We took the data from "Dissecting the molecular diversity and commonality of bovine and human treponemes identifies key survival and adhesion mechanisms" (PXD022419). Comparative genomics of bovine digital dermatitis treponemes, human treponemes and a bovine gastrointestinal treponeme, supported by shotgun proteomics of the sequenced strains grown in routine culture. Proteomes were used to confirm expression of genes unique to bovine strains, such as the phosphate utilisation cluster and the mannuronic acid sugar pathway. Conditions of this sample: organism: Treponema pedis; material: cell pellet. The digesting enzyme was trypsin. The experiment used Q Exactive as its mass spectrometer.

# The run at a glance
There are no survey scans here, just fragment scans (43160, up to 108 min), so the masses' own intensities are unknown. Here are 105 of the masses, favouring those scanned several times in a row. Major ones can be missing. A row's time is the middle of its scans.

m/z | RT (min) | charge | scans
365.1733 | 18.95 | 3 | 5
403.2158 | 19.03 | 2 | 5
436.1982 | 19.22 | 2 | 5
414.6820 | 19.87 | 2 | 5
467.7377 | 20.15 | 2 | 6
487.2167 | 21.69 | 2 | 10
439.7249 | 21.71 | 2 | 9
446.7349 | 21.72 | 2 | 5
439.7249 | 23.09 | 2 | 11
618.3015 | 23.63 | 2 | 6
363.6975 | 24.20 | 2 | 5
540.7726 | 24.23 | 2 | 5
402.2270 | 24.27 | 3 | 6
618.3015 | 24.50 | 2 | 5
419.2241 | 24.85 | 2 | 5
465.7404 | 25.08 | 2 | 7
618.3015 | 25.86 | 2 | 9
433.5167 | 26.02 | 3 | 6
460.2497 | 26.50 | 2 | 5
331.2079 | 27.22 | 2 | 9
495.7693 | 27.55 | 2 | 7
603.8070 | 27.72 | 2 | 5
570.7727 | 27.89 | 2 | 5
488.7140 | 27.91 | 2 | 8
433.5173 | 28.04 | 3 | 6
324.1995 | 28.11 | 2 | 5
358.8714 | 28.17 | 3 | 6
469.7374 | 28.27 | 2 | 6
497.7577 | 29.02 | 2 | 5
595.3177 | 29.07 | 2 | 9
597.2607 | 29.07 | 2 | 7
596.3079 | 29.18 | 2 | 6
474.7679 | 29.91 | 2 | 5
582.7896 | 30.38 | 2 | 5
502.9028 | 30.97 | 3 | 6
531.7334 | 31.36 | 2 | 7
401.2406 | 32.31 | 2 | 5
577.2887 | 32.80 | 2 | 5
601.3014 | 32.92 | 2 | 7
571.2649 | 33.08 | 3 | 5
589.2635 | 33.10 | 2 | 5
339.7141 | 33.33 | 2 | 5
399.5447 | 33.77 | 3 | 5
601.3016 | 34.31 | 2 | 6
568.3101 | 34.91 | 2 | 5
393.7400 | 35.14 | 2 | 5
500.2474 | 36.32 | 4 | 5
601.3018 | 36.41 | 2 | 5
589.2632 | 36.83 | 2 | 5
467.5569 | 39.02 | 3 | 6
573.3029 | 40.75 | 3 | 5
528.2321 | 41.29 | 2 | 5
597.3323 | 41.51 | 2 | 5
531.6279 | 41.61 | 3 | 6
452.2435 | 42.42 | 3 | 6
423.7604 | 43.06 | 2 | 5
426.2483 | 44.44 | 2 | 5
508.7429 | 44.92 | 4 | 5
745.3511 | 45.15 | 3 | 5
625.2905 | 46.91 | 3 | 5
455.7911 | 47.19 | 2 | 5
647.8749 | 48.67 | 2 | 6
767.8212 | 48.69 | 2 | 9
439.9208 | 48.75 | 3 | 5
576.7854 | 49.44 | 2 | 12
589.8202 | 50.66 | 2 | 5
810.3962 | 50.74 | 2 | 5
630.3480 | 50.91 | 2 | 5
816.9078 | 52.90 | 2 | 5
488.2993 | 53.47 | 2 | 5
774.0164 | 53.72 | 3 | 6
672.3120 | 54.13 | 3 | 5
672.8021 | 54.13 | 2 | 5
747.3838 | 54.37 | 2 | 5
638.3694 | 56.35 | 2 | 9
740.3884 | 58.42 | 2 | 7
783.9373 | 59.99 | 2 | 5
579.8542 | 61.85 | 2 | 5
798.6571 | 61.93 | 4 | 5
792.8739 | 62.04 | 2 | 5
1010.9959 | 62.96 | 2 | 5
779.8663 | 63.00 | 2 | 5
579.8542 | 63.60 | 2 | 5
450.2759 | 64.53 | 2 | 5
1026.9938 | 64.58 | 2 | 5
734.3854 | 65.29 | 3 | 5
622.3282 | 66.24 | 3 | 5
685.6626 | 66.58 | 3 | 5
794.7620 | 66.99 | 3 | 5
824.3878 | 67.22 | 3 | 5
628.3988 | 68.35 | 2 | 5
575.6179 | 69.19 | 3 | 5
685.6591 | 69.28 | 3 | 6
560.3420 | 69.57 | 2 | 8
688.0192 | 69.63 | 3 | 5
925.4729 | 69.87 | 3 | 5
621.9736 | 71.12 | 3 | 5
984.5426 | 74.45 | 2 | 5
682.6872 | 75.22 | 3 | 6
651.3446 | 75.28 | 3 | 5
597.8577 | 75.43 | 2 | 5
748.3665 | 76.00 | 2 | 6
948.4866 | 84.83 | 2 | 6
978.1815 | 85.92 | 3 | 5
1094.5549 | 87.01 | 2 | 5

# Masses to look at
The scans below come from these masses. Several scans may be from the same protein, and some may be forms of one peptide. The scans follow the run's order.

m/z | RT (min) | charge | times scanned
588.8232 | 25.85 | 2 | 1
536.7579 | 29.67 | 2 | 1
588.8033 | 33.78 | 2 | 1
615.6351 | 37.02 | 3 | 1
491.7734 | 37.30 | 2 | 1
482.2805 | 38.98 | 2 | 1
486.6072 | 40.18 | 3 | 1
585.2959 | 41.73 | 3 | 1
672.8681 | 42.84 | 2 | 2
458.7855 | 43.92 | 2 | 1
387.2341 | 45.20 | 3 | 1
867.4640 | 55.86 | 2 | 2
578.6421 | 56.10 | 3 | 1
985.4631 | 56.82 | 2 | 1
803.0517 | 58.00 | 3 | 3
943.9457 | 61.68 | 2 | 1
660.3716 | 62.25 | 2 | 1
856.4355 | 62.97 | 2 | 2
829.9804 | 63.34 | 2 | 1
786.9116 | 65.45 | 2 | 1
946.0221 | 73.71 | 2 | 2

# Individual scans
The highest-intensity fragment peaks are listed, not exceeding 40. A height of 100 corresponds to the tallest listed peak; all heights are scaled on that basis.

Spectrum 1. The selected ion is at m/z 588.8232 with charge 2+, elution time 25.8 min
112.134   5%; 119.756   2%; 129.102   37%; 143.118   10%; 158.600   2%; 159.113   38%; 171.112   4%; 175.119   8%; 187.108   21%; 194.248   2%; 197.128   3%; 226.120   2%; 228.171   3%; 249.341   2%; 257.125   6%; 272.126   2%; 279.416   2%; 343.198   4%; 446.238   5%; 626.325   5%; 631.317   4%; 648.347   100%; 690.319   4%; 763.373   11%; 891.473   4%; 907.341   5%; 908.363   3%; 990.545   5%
Marked peaks: 175.119 = y1+ +R, 648.347 = y5+, 763.373 = y6+ +D, 891.473 = y7+ +K, 446.238 = y7++, 990.545 = y8+ +V, 187.108 = b2+ +SV, 631.317 = y5-NH3+, 159.113 = a2+, 197.128 = int(PV), 228.171 = int(VK), 343.198 = int(VKD)
What it could be:
#1 SVVKDPVYNR	99%

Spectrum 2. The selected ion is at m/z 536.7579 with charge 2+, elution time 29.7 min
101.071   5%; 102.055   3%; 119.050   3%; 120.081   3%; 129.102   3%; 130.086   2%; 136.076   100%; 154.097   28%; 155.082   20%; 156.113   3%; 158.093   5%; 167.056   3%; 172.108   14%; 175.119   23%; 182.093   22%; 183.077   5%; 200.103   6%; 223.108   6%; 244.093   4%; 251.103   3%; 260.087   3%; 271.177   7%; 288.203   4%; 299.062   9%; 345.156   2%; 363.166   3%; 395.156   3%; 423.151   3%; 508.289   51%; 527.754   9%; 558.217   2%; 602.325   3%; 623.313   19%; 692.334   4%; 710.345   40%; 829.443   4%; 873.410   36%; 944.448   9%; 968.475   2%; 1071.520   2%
Marked peaks: 175.119 = y1+ +R, 288.203 = y2+ +L, 508.289 = y4+ +GY, 623.313 = y5+ +D, 710.345 = y6+ +S, 873.410 = y7+ +Y, 944.448 = y8+ +A, 200.103 = b2+ +QA, 363.166 = b3+ +Y, 158.093 = y1-NH3+, 271.177 = y2-NH3+, 692.334 = y6-H2O+, 182.093 = b2-H2O+, 183.077 = b2-NH3+, 345.156 = b3-H2O+, 101.071 = a1+, 172.108 = a2+, 527.754 = parent-H2O++, 223.108 = int(YS-CO), 251.103 = int(YS), 260.087 = int(SDG), 423.151 = int(YSDG), 136.076 = Y immonium
What it could be:
#1 QAYSDGYLR	99%

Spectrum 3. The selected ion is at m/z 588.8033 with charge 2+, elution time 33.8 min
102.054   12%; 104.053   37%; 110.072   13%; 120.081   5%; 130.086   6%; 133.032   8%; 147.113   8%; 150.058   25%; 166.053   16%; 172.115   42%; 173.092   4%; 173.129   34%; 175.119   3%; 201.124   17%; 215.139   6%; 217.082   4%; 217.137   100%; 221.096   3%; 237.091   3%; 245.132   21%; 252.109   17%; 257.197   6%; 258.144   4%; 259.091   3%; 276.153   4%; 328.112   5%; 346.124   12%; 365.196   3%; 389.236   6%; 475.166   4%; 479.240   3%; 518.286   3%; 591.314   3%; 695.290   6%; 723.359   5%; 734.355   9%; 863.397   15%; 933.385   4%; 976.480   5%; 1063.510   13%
Marked peaks: 147.113 = y1+ +K, 276.153 = y2+ +E, 389.236 = y3+ +I, 518.286 = y4+ +E, 734.355 = y6+ +SE, 863.397 = y7+ +E, 976.480 = y8+ +I, 1063.510 = y9+ +S, 201.124 = b2+ +IS, 130.086 = y1-NH3+, 258.144 = y2-H2O+, 173.129 = a2+, 328.112 = int(ESE-H2O), 346.124 = int(ESE), 475.166 = int(ESEE), 102.054 = E immonium
What it could be:
#1 ISIESEEIEK	99%

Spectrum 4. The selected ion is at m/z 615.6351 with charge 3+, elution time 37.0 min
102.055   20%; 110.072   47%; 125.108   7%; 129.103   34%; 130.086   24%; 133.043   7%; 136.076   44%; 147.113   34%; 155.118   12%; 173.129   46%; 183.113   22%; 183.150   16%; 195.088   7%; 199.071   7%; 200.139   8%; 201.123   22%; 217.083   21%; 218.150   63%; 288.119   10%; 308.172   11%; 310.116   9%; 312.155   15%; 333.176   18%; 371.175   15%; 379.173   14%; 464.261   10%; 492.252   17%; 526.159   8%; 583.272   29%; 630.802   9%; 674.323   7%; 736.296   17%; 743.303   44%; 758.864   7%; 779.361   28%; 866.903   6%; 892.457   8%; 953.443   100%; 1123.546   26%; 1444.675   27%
Marked peaks: 147.113 = y1+ +K, 218.150 = y2+ +A, 333.176 = y3+ +D, 583.272 = y5+ +SY, 743.303 = y6+ +C(cam), 953.443 = y8+ +PI, 1123.546 = y10+ +GL, 630.802 = y11++ +H, 674.323 = y12++ +S, 1444.675 = y13+ +P, 201.123 = b2+ +LS, 779.361 = b8+, 892.457 = b9+ +L, 129.103 = y1-H2O+, 130.086 = y1-NH3+, 200.139 = y2-H2O+, 183.113 = b2-H2O+, 312.155 = b3-H2O+, 173.129 = a2+, 195.088 = int(HG), 199.071 = int(SE-H2O), 217.083 = int(SE), 288.119 = int(SEA), 308.172 = int(HGL), 371.175 = int(PIC(cam)), 379.173 = int(PSHG), 526.159 = int(C(cam)SYD), 736.296 = int(PIC(cam)SYD), 102.055 = E immonium, 110.072 = H immonium, 133.043 = C(cam) immonium, 136.076 = Y immonium
What it could be:
#1 LSEAPSHGLPIC(cam)SYDAK	99%

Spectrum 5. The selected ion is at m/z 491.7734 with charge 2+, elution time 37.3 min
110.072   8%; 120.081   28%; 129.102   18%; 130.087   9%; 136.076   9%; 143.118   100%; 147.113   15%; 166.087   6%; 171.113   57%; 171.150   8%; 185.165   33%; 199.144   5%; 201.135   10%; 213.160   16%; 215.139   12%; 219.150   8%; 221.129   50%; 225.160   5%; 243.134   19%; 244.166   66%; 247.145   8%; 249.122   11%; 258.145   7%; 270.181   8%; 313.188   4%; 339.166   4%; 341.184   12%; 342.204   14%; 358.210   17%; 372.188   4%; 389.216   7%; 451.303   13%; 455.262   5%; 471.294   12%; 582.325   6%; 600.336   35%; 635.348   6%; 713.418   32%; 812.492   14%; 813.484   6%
Marked peaks: 147.113 = y1+ +K, 389.216 = y3+ +NQ, 635.348 = y5+ +FV, 249.122 = b2+ +TF, 129.102 = y1-H2O+, 130.087 = y1-NH3+, 258.145 = y2-NH3+, 372.188 = y3-NH3+, 221.129 = a2+, 120.081 = F immonium
What it could be:
#1 TFVFVNQK	99%
Another precursor seems to contribute: AVVIELNPK (2+, m/z 491.80): 171.113 = b2+, 244.166 = y2+, 270.181 = b3+, 358.210 = y3+, 471.294 = y4+, 600.336 = y5+, 713.418 = y6+, 812.492 = y7+

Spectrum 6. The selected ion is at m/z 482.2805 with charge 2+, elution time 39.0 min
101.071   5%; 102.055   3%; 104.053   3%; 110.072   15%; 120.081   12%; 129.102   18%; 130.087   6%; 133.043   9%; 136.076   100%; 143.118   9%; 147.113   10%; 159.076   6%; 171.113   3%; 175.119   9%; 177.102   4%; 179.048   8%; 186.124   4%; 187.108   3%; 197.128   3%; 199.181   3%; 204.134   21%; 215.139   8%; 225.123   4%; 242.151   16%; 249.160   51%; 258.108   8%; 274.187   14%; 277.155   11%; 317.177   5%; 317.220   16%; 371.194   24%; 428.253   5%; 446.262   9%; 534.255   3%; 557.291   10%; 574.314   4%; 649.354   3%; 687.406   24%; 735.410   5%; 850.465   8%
Marked peaks: 147.113 = y1+ +K, 204.134 = y2+ +G, 317.220 = y3+ +I, 446.262 = y4+ +E, 574.314 = y5+ +Q, 687.406 = y6+ +L, 850.465 = y7+ +Y, 277.155 = b2+ +LY, 129.102 = y1-H2O+, 130.087 = y1-NH3+, 186.124 = y2-H2O+, 187.108 = y2-NH3+, 428.253 = y4-H2O+, 557.291 = y5-NH3+, 249.160 = a2+, 143.118 = int(IG-CO), 171.113 = int(IG), 242.151 = int(LQ), 258.108 = int(QE), 371.194 = int(LQE), 534.255 = int(YLQE), 101.071 = Q immonium, 102.055 = E immonium, 136.076 = Y immonium
What it could be:
#1 LYLQEIGK	99%

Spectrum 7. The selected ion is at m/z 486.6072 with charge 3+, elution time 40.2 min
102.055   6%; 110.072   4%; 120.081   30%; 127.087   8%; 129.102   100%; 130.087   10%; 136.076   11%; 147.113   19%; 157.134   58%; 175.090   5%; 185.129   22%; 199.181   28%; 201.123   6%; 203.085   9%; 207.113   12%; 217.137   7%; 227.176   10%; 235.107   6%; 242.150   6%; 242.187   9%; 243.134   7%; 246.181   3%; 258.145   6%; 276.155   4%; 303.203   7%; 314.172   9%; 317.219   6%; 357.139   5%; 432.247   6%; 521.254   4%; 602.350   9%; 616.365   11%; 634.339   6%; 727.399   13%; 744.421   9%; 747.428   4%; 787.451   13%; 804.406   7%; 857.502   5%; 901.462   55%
Marked peaks: 147.113 = y1+ +K, 246.181 = y2+ +V, 303.203 = y3+ +G, 432.247 = y4+ +E, 602.350 = y6+ +GI, 804.406 = y8+ +SD, 901.462 = y9+ +P, 185.129 = b2+ +LA, 129.102 = y1-H2O+, 130.087 = y1-NH3+, 157.134 = a2+, 357.139 = int(PSDG), 102.055 = E immonium
What it could be:
#1 LAMLKPSDGIEGVK	99%

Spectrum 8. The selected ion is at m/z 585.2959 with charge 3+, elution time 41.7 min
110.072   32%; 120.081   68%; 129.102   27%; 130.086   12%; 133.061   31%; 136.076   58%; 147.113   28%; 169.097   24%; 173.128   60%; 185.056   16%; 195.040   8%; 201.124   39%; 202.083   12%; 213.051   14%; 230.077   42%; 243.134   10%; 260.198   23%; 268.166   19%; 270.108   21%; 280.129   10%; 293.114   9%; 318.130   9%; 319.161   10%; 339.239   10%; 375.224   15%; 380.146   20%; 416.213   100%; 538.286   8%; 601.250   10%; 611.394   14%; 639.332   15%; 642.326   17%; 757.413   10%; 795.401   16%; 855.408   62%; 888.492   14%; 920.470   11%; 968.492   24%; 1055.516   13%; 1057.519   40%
Marked peaks: 147.113 = y1+ +K, 319.161 = y3+ +GD, 416.213 = y4+ +P, 757.413 = y7+ +EIV, 920.470 = y8+ +Y, 1057.519 = y9+ +H, 230.077 = b2+ +DN, 129.102 = y1-H2O+, 130.086 = y1-NH3+, 213.051 = b2-NH3+, 202.083 = a2+, 268.166 = int(PAV), 270.108 = int(PGD), 110.072 = H immonium, 136.076 = Y immonium
What it could be:
#1 DNTPAVVHYEIVPGDK	90%
Another precursor seems to contribute: LSISETYDLK (2+, m/z 584.81): 201.124 = b2+, 260.198 = y2+, 375.224 = y3+, 538.286 = y4+, 639.332 = y5+, 855.408 = y7+, 968.492 = y8+

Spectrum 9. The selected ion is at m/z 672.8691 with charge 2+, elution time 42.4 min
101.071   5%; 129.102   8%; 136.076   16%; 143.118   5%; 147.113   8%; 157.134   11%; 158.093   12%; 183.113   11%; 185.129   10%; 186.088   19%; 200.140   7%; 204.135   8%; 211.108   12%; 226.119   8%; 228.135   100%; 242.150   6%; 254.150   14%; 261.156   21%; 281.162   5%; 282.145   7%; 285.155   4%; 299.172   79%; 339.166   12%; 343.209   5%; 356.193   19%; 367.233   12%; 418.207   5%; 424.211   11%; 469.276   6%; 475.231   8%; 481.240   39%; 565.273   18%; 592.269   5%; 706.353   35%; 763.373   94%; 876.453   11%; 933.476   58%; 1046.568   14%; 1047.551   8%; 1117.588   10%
Marked peaks: 147.113 = y1+ +K, 204.135 = y2+ +G, 261.156 = y3+ +G, 481.240 = y5+ +GY, 706.353 = y7+ +PQ, 763.373 = y8+ +G, 876.453 = y9+ +I, 933.476 = y10+ +G, 1046.568 = y11+ +L, 1117.588 = y12+ +A, 228.135 = b2+ +IN, 299.172 = b3+ +A, 469.276 = b5+ +LG, 129.102 = y1-H2O+, 592.269 = y6-NH3+, 211.108 = b2-NH3+, 281.162 = b3-H2O+, 282.145 = b3-NH3+, 200.140 = a2+, 157.134 = int(AL-CO), 158.093 = int(NA-CO), 185.129 = int(AL), 186.088 = int(NA), 226.119 = int(PQ), 242.150 = int(ALG), 356.193 = int(NALG), 101.071 = Q immonium, 136.076 = Y immonium
What it could be:
#1 INALGIGPQGYGGK	99%

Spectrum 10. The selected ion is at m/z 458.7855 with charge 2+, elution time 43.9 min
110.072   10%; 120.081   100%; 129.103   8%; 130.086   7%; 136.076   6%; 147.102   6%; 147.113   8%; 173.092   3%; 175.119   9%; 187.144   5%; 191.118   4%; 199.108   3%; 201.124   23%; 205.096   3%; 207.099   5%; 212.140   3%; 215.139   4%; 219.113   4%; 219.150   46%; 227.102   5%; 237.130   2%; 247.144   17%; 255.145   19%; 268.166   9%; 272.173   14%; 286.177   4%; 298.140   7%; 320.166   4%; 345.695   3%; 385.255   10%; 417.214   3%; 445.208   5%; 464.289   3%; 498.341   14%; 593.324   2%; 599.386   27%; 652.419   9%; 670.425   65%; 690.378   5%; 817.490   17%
Marked peaks: 175.119 = y1+ +R, 272.173 = y2+ +P, 385.255 = y3+ +I, 498.341 = y4+ +I, 599.386 = y5+ +T, 670.425 = y6+ +A, 817.490 = y7+ +F, 247.144 = b2+ +VF, 255.145 = y2-NH3+, 652.419 = y6-H2O+, 219.150 = a2+, 173.092 = int(AT), 187.144 = int(TI-CO), 191.118 = int(FA-CO), 215.139 = int(TI), 219.113 = int(FA), 268.166 = int(ATI-H2O), 286.177 = int(ATI), 120.081 = F immonium
What it could be:
#1 VFATIIPR	99%

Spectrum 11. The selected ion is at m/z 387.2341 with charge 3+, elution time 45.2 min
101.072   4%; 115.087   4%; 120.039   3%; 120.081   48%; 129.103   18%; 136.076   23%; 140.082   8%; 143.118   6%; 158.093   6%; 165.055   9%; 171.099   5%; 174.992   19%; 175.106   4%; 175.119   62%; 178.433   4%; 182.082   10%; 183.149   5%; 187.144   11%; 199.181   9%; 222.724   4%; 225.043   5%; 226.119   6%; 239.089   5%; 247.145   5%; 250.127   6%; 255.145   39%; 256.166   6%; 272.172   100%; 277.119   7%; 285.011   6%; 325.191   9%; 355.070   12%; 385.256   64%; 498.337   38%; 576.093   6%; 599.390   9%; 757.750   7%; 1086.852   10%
Compared with scan 10, the neutral mass is about 243.12 Da heavier. Shared peaks include that scan's y1+, y2+, y3+, y4+ and y5+.
Marked peaks: 175.119 = y1+ +R, 272.172 = y2+ +P, 385.256 = y3+ +I, 498.337 = y4+ +I, 599.390 = y5+ +T, 158.093 = y1-NH3+, 255.145 = y2-NH3+, 226.119 = b2-H2O+, 325.191 = b3-H2O+, 247.145 = int(VF), 120.081 = F immonium
What it could be:
#1 DKVFATIIPR	95%

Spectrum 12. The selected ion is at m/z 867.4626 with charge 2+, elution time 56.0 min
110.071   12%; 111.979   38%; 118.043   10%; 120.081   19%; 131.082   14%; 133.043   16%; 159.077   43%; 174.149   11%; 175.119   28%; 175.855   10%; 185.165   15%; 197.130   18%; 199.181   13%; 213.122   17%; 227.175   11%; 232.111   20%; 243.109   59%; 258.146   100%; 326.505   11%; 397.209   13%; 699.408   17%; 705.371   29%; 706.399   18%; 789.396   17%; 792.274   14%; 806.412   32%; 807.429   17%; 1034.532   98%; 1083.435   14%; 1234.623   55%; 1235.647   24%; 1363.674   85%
Marked peaks: 175.119 = y1+ +R, 705.371 = y6+, 806.412 = y7+ +T, 1034.532 = y9+ +EV, 1234.623 = y11+ +SI, 1363.674 = y12+ +E, 159.077 = b2+ +SA, 258.146 = b3+ +V, 789.396 = y7-NH3+, 131.082 = a2+
What it could be:
#1 SAVIESIEVTGMTLQR	99%

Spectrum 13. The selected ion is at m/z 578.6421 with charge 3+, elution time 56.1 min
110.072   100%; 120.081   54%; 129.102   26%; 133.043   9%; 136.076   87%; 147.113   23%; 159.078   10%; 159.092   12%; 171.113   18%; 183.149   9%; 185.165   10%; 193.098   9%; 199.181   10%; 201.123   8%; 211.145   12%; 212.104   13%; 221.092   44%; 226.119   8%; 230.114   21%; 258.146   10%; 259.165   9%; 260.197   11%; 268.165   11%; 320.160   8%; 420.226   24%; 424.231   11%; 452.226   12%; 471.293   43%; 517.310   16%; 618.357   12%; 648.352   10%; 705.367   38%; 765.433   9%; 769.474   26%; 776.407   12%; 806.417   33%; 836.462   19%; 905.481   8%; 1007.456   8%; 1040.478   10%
The same neutral mass as scan 12, in a different charge state and at about the same time. Recurring here: that scan's b2+, b3+, y6+ and y7+.
Marked peaks: 517.310 = y4+, 648.352 = y5+ +M, 705.367 = y6+ +G, 806.417 = y7+ +T, 905.481 = y8+ +V, 159.078 = b2+ +SA, 258.146 = b3+ +V
What it could be:
#1 SAVIESIEVTGMTLQR	90%
Another precursor seems to contribute: YGVAFFPNLK (2+, m/z 578.32): 147.113 = y1+, 221.092 = b2+, 260.197 = y2+, 320.160 = b3+, 471.293 = y4+, 765.433 = y6+, 836.462 = y7+

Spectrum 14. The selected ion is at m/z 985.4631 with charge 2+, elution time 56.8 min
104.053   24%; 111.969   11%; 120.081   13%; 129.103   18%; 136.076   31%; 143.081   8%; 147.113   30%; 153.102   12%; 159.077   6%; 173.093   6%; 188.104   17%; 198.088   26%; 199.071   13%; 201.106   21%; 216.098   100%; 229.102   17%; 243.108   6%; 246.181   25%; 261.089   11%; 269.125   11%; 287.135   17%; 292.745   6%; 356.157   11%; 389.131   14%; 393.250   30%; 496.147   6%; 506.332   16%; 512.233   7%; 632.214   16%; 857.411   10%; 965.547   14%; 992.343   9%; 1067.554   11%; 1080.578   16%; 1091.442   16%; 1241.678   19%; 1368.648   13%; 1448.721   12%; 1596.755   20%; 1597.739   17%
Marked peaks: 147.113 = y1+ +K, 246.181 = y2+ +V, 393.250 = y3+ +F, 506.332 = y4+ +L, 965.547 = y9+, 1080.578 = y10+ +D, 1368.648 = y12+ +C(cam)Q, 1596.755 = y14+ +PM, 216.098 = b2+ +NT, 287.135 = b3+ +A, 129.103 = y1-H2O+, 198.088 = b2-H2O+, 199.071 = b2-NH3+, 269.125 = b3-H2O+, 356.157 = b4-H2O+, 188.104 = a2+, 159.077 = int(AS), 173.093 = int(TA), 201.106 = int(PM-CO), 229.102 = int(PM), 389.131 = int(PMC(cam)), 632.214 = int(PMC(cam)QD), 104.053 = M immonium, 120.081 = F immonium
What it could be:
#1 NTASPMC(cam)QDTGMAVLFVK	99%

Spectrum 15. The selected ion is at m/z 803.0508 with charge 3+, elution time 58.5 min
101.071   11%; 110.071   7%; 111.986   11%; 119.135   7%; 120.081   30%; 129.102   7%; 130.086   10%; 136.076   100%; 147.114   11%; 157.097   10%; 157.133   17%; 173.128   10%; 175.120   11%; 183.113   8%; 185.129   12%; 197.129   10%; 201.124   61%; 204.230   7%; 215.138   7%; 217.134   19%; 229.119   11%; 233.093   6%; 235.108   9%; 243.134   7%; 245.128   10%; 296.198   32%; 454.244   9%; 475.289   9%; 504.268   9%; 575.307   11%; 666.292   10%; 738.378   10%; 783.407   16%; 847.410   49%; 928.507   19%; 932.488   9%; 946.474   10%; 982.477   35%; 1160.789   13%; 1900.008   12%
Marked peaks: 147.114 = y1+ +K, 504.268 = y4+ +DLE, 575.307 = y5+ +A, 738.378 = y6+ +Y, 982.477 = y8+ +PF, 185.129 = b2+ +AL, 847.410 = b7+, 946.474 = b8+ +V, 129.102 = y1-H2O+, 130.086 = y1-NH3+, 157.133 = a2+, 201.124 = int(DL-CO), 215.138 = int(LE-CO), 217.134 = int(PF-CO), 229.119 = int(DL), 235.108 = int(YA), 243.134 = int(LE), 245.128 = int(PF), 120.081 = F immonium, 136.076 = Y immonium
What it could be:
#1 ALM(ox)RPFDVYNSDPFYADLEK	90%

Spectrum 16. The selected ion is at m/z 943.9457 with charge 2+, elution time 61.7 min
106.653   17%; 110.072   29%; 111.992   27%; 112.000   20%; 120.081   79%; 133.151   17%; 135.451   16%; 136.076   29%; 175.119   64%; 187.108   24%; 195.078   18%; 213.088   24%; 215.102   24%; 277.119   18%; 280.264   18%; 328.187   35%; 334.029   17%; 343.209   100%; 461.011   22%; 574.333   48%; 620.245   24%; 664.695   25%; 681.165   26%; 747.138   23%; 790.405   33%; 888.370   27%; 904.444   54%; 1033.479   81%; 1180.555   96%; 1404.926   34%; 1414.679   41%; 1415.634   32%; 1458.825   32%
Marked peaks: 175.119 = y1+ +R, 574.333 = y5+, 790.405 = y7+ +TD, 904.444 = y8+ +N, 1033.479 = y9+ +E, 1180.555 = y10+ +F, 1414.679 = y12+ +SF, 213.088 = b2-H2O+, 277.119 = int(FE), 120.081 = F immonium
What it could be:
#1 ETLESFFENTDLQASR	90%

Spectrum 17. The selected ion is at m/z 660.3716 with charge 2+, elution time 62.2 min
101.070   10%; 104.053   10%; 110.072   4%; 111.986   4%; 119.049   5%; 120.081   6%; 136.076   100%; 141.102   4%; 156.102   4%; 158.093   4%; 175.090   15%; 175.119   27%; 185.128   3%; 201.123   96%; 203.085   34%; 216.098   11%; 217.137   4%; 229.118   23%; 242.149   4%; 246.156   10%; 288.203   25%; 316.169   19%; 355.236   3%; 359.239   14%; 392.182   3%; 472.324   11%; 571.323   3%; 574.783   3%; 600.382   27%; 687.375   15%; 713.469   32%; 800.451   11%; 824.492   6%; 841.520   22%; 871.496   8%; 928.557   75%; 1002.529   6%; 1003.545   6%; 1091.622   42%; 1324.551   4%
Marked peaks: 175.119 = y1+ +R, 246.156 = y2+ +A, 359.239 = y3+ +L, 472.324 = y4+ +I, 600.382 = y5+ +Q, 713.469 = y6+ +I, 841.520 = y7+ +Q, 928.557 = y8+ +S, 1091.622 = y9+ +Y, 229.118 = b2+ +DI, 392.182 = b3+ +Y, 158.093 = y1-NH3+, 824.492 = y7-NH3+, 201.123 = a2+, 185.128 = int(LA), 216.098 = int(SQ), 242.149 = int(QI), 355.236 = int(IQI), 101.070 = Q immonium, 136.076 = Y immonium
What it could be:
#1 DIYSQIQILAR	99%

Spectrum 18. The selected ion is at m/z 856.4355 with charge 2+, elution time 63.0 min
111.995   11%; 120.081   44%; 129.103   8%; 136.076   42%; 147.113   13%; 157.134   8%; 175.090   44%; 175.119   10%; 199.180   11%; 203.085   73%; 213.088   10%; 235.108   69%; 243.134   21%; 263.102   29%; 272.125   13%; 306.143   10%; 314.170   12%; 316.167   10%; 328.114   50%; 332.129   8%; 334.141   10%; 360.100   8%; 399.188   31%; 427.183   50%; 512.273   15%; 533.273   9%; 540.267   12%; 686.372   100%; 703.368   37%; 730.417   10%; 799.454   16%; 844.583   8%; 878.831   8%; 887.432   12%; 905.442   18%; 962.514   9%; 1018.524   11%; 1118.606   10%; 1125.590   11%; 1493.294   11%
Marked peaks: 147.113 = y1+ +K, 686.372 = y6+, 799.454 = y7+ +L, 962.514 = y8+ +Y, 1125.590 = y9+ +Y, 203.085 = b2+ +MA, 316.167 = b3+ +I, 129.103 = y1-H2O+, 175.090 = a2+, 272.125 = int(EAA), 306.143 = int(AAY), 314.170 = int(AIE), 328.114 = int(PDD), 427.183 = int(PDDV), 540.267 = int(PDDVL), 136.076 = Y immonium
What it could be:
#1 MAIEAAYYLPDDVLK	99%

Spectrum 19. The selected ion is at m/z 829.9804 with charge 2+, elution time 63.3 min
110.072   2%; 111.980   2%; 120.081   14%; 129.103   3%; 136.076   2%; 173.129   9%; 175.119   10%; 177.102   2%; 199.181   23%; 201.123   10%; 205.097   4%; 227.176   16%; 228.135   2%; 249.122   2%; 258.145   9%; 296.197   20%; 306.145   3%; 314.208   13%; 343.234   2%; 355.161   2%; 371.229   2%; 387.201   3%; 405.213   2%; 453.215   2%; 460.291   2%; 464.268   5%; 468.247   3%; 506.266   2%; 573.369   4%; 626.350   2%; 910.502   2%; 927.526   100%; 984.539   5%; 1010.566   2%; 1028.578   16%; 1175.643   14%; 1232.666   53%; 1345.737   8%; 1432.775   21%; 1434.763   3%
Marked peaks: 175.119 = y1+ +R, 460.291 = y4+ +SVV, 573.369 = y5+ +L, 927.526 = y9+, 464.268 = y9++, 1028.578 = y10+ +T, 1175.643 = y11+ +F, 1232.666 = y12+ +G, 1345.737 = y13+ +L, 1432.775 = y14+ +S, 227.176 = b2+ +LI, 314.208 = b3+ +S, 910.502 = y9-NH3+, 1010.566 = y10-H2O+, 296.197 = b3-H2O+, 199.181 = a2+, 173.129 = int(IS-CO), 177.102 = int(GF-CO), 201.123 = int(IS), 205.097 = int(GF), 249.122 = int(FT), 258.145 = int(SLG), 306.145 = int(GFT), 355.161 = int(PGAE), 371.229 = int(ISLG), 405.213 = int(SLGF), 468.247 = int(PGAEL), 120.081 = F immonium
What it could be:
#1 LISLGFTPGAELSVVR	99%

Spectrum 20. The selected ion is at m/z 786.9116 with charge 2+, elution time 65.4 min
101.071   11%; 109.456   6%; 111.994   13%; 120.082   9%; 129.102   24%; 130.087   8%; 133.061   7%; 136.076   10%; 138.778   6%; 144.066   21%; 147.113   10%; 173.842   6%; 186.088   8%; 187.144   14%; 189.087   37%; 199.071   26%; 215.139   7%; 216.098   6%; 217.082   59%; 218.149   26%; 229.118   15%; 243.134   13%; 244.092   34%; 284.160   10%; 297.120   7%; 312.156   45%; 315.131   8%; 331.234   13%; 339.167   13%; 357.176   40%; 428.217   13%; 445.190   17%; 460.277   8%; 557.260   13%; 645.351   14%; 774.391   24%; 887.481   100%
Marked peaks: 147.113 = y1+ +K, 218.149 = y2+ +A, 331.234 = y3+ +I, 460.277 = y4+ +E, 645.351 = y6+ +NA, 774.391 = y7+ +E, 887.481 = y8+ +I, 217.082 = b2+ +DT, 445.190 = b4+ +LD, 129.102 = y1-H2O+, 130.087 = y1-NH3+, 199.071 = b2-H2O+, 312.156 = b3-H2O+, 189.087 = a2+, 186.088 = int(NA), 187.144 = int(TL-CO), 215.139 = int(TL), 216.098 = int(DQ-CO), 229.118 = int(LD), 243.134 = int(IE), 244.092 = int(DQ), 297.120 = int(ENA-H2O), 315.131 = int(ENA), 357.176 = int(LDQ), 101.071 = Q immonium
What it could be:
#1 DTLDQIIENAEIAK	99%

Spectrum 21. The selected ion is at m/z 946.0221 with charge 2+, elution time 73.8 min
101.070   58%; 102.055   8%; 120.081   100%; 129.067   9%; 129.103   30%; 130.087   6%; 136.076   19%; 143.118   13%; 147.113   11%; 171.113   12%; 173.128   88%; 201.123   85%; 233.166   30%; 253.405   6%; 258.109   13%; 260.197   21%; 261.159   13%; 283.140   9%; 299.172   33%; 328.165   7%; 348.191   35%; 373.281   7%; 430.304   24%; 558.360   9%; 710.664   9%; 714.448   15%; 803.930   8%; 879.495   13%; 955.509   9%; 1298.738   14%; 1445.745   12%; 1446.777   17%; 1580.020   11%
Marked peaks: 147.113 = y1+ +K, 260.197 = y2+ +I, 373.281 = y3+ +L, 430.304 = y4+ +G, 714.448 = y7+ +GNI, 1298.738 = y12+, 171.113 = b2+ +GL, 299.172 = b3+ +Q, 129.103 = y1-H2O+, 130.087 = y1-NH3+, 143.118 = a2+, 101.070 = Q immonium, 102.055 = E immonium, 120.081 = F immonium
What it could be:
#1 GLQFFDLVQEGNIGLIK	99%

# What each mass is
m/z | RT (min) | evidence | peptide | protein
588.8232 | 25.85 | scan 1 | SVVKDPVYNR | Fumarate hydratase (S6A161)
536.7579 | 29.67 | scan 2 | QAYSDGYLR | Fumarate hydratase (S6A161)
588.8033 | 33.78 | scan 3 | ISIESEEIEK | rpoD
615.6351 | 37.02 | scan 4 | LSEAPSHGLPIC(cam)SYDAK | ParA family ATPase (S6A8B3)
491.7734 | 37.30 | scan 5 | TFVFVNQK | ParA family ATPase (S6A8B3)
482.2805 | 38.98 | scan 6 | LYLQEIGK | rpoD
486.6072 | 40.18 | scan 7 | LAMLKPSDGIEGVK | Fumarate hydratase (S6A161)
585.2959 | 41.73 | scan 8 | DNTPAVVHYEIVPGDK | Fumarate hydratase (S6A161)
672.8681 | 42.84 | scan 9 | INALGIGPQGYGGK | Fumarate hydratase (S6A161)
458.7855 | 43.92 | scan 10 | VFATIIPR | ParA family ATPase (S6A8B3)
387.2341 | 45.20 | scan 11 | DKVFATIIPR | ParA family ATPase (S6A8B3)
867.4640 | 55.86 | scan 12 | SAVIESIEVTGMTLQR | feoA
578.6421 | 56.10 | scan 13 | SAVIESIEVTGMTLQR | feoA
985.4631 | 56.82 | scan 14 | NTASPMC(cam)QDTGMAVLFVK | Fumarate hydratase (S6A161)
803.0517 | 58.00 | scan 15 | ALM(ox)RPFDVYNSDPFYADLEK | Fumarate hydratase (S6A161)
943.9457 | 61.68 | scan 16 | ETLESFFENTDLQASR | rpoD
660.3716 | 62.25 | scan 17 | DIYSQIQILAR | rpoD
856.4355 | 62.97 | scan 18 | MAIEAAYYLPDDVLK | Fumarate hydratase (S6A161)
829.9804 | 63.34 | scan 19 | LISLGFTPGAELSVVR | feoA
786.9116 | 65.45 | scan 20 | DTLDQIIENAEIAK | Fumarate hydratase (S6A161)
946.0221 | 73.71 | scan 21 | GLQFFDLVQEGNIGLIK | rpoD

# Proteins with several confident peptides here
- Scans 1, 2, 7, 8, 9, 14, 15, 18 and 20: 9 peptides of Fumarate hydratase (TPE_2044, S6A161, Treponema pedis). These scans cover residues 16-30, 46-77, 99-107, 109-118, 123-138, 156-169, 207-226 and 232-245 of its 281 residues.
- Scans 3, 6, 16, 17 and 21: 5 peptides of RNA polymerase sigma factor RpoD (rpoD, S5ZVE7, Treponema pedis). These scans cover residues 137-144, 243-258, 268-277, 340-350 and 406-422 of its 621 residues.
- Scans 4, 5, 10 and 11: 4 peptides of ParA family ATPase (TPE_1033, S6A8B3, Treponema pedis). These scans cover residues 4-11, 204-213 and 217-233 of its 251 residues.
- Scans 12, 13 and 19: 2 peptides of Ferrous iron transporter A (feoA, S6A7Y1, Treponema pedis). These scans cover residues 11-42 of its 75 residues.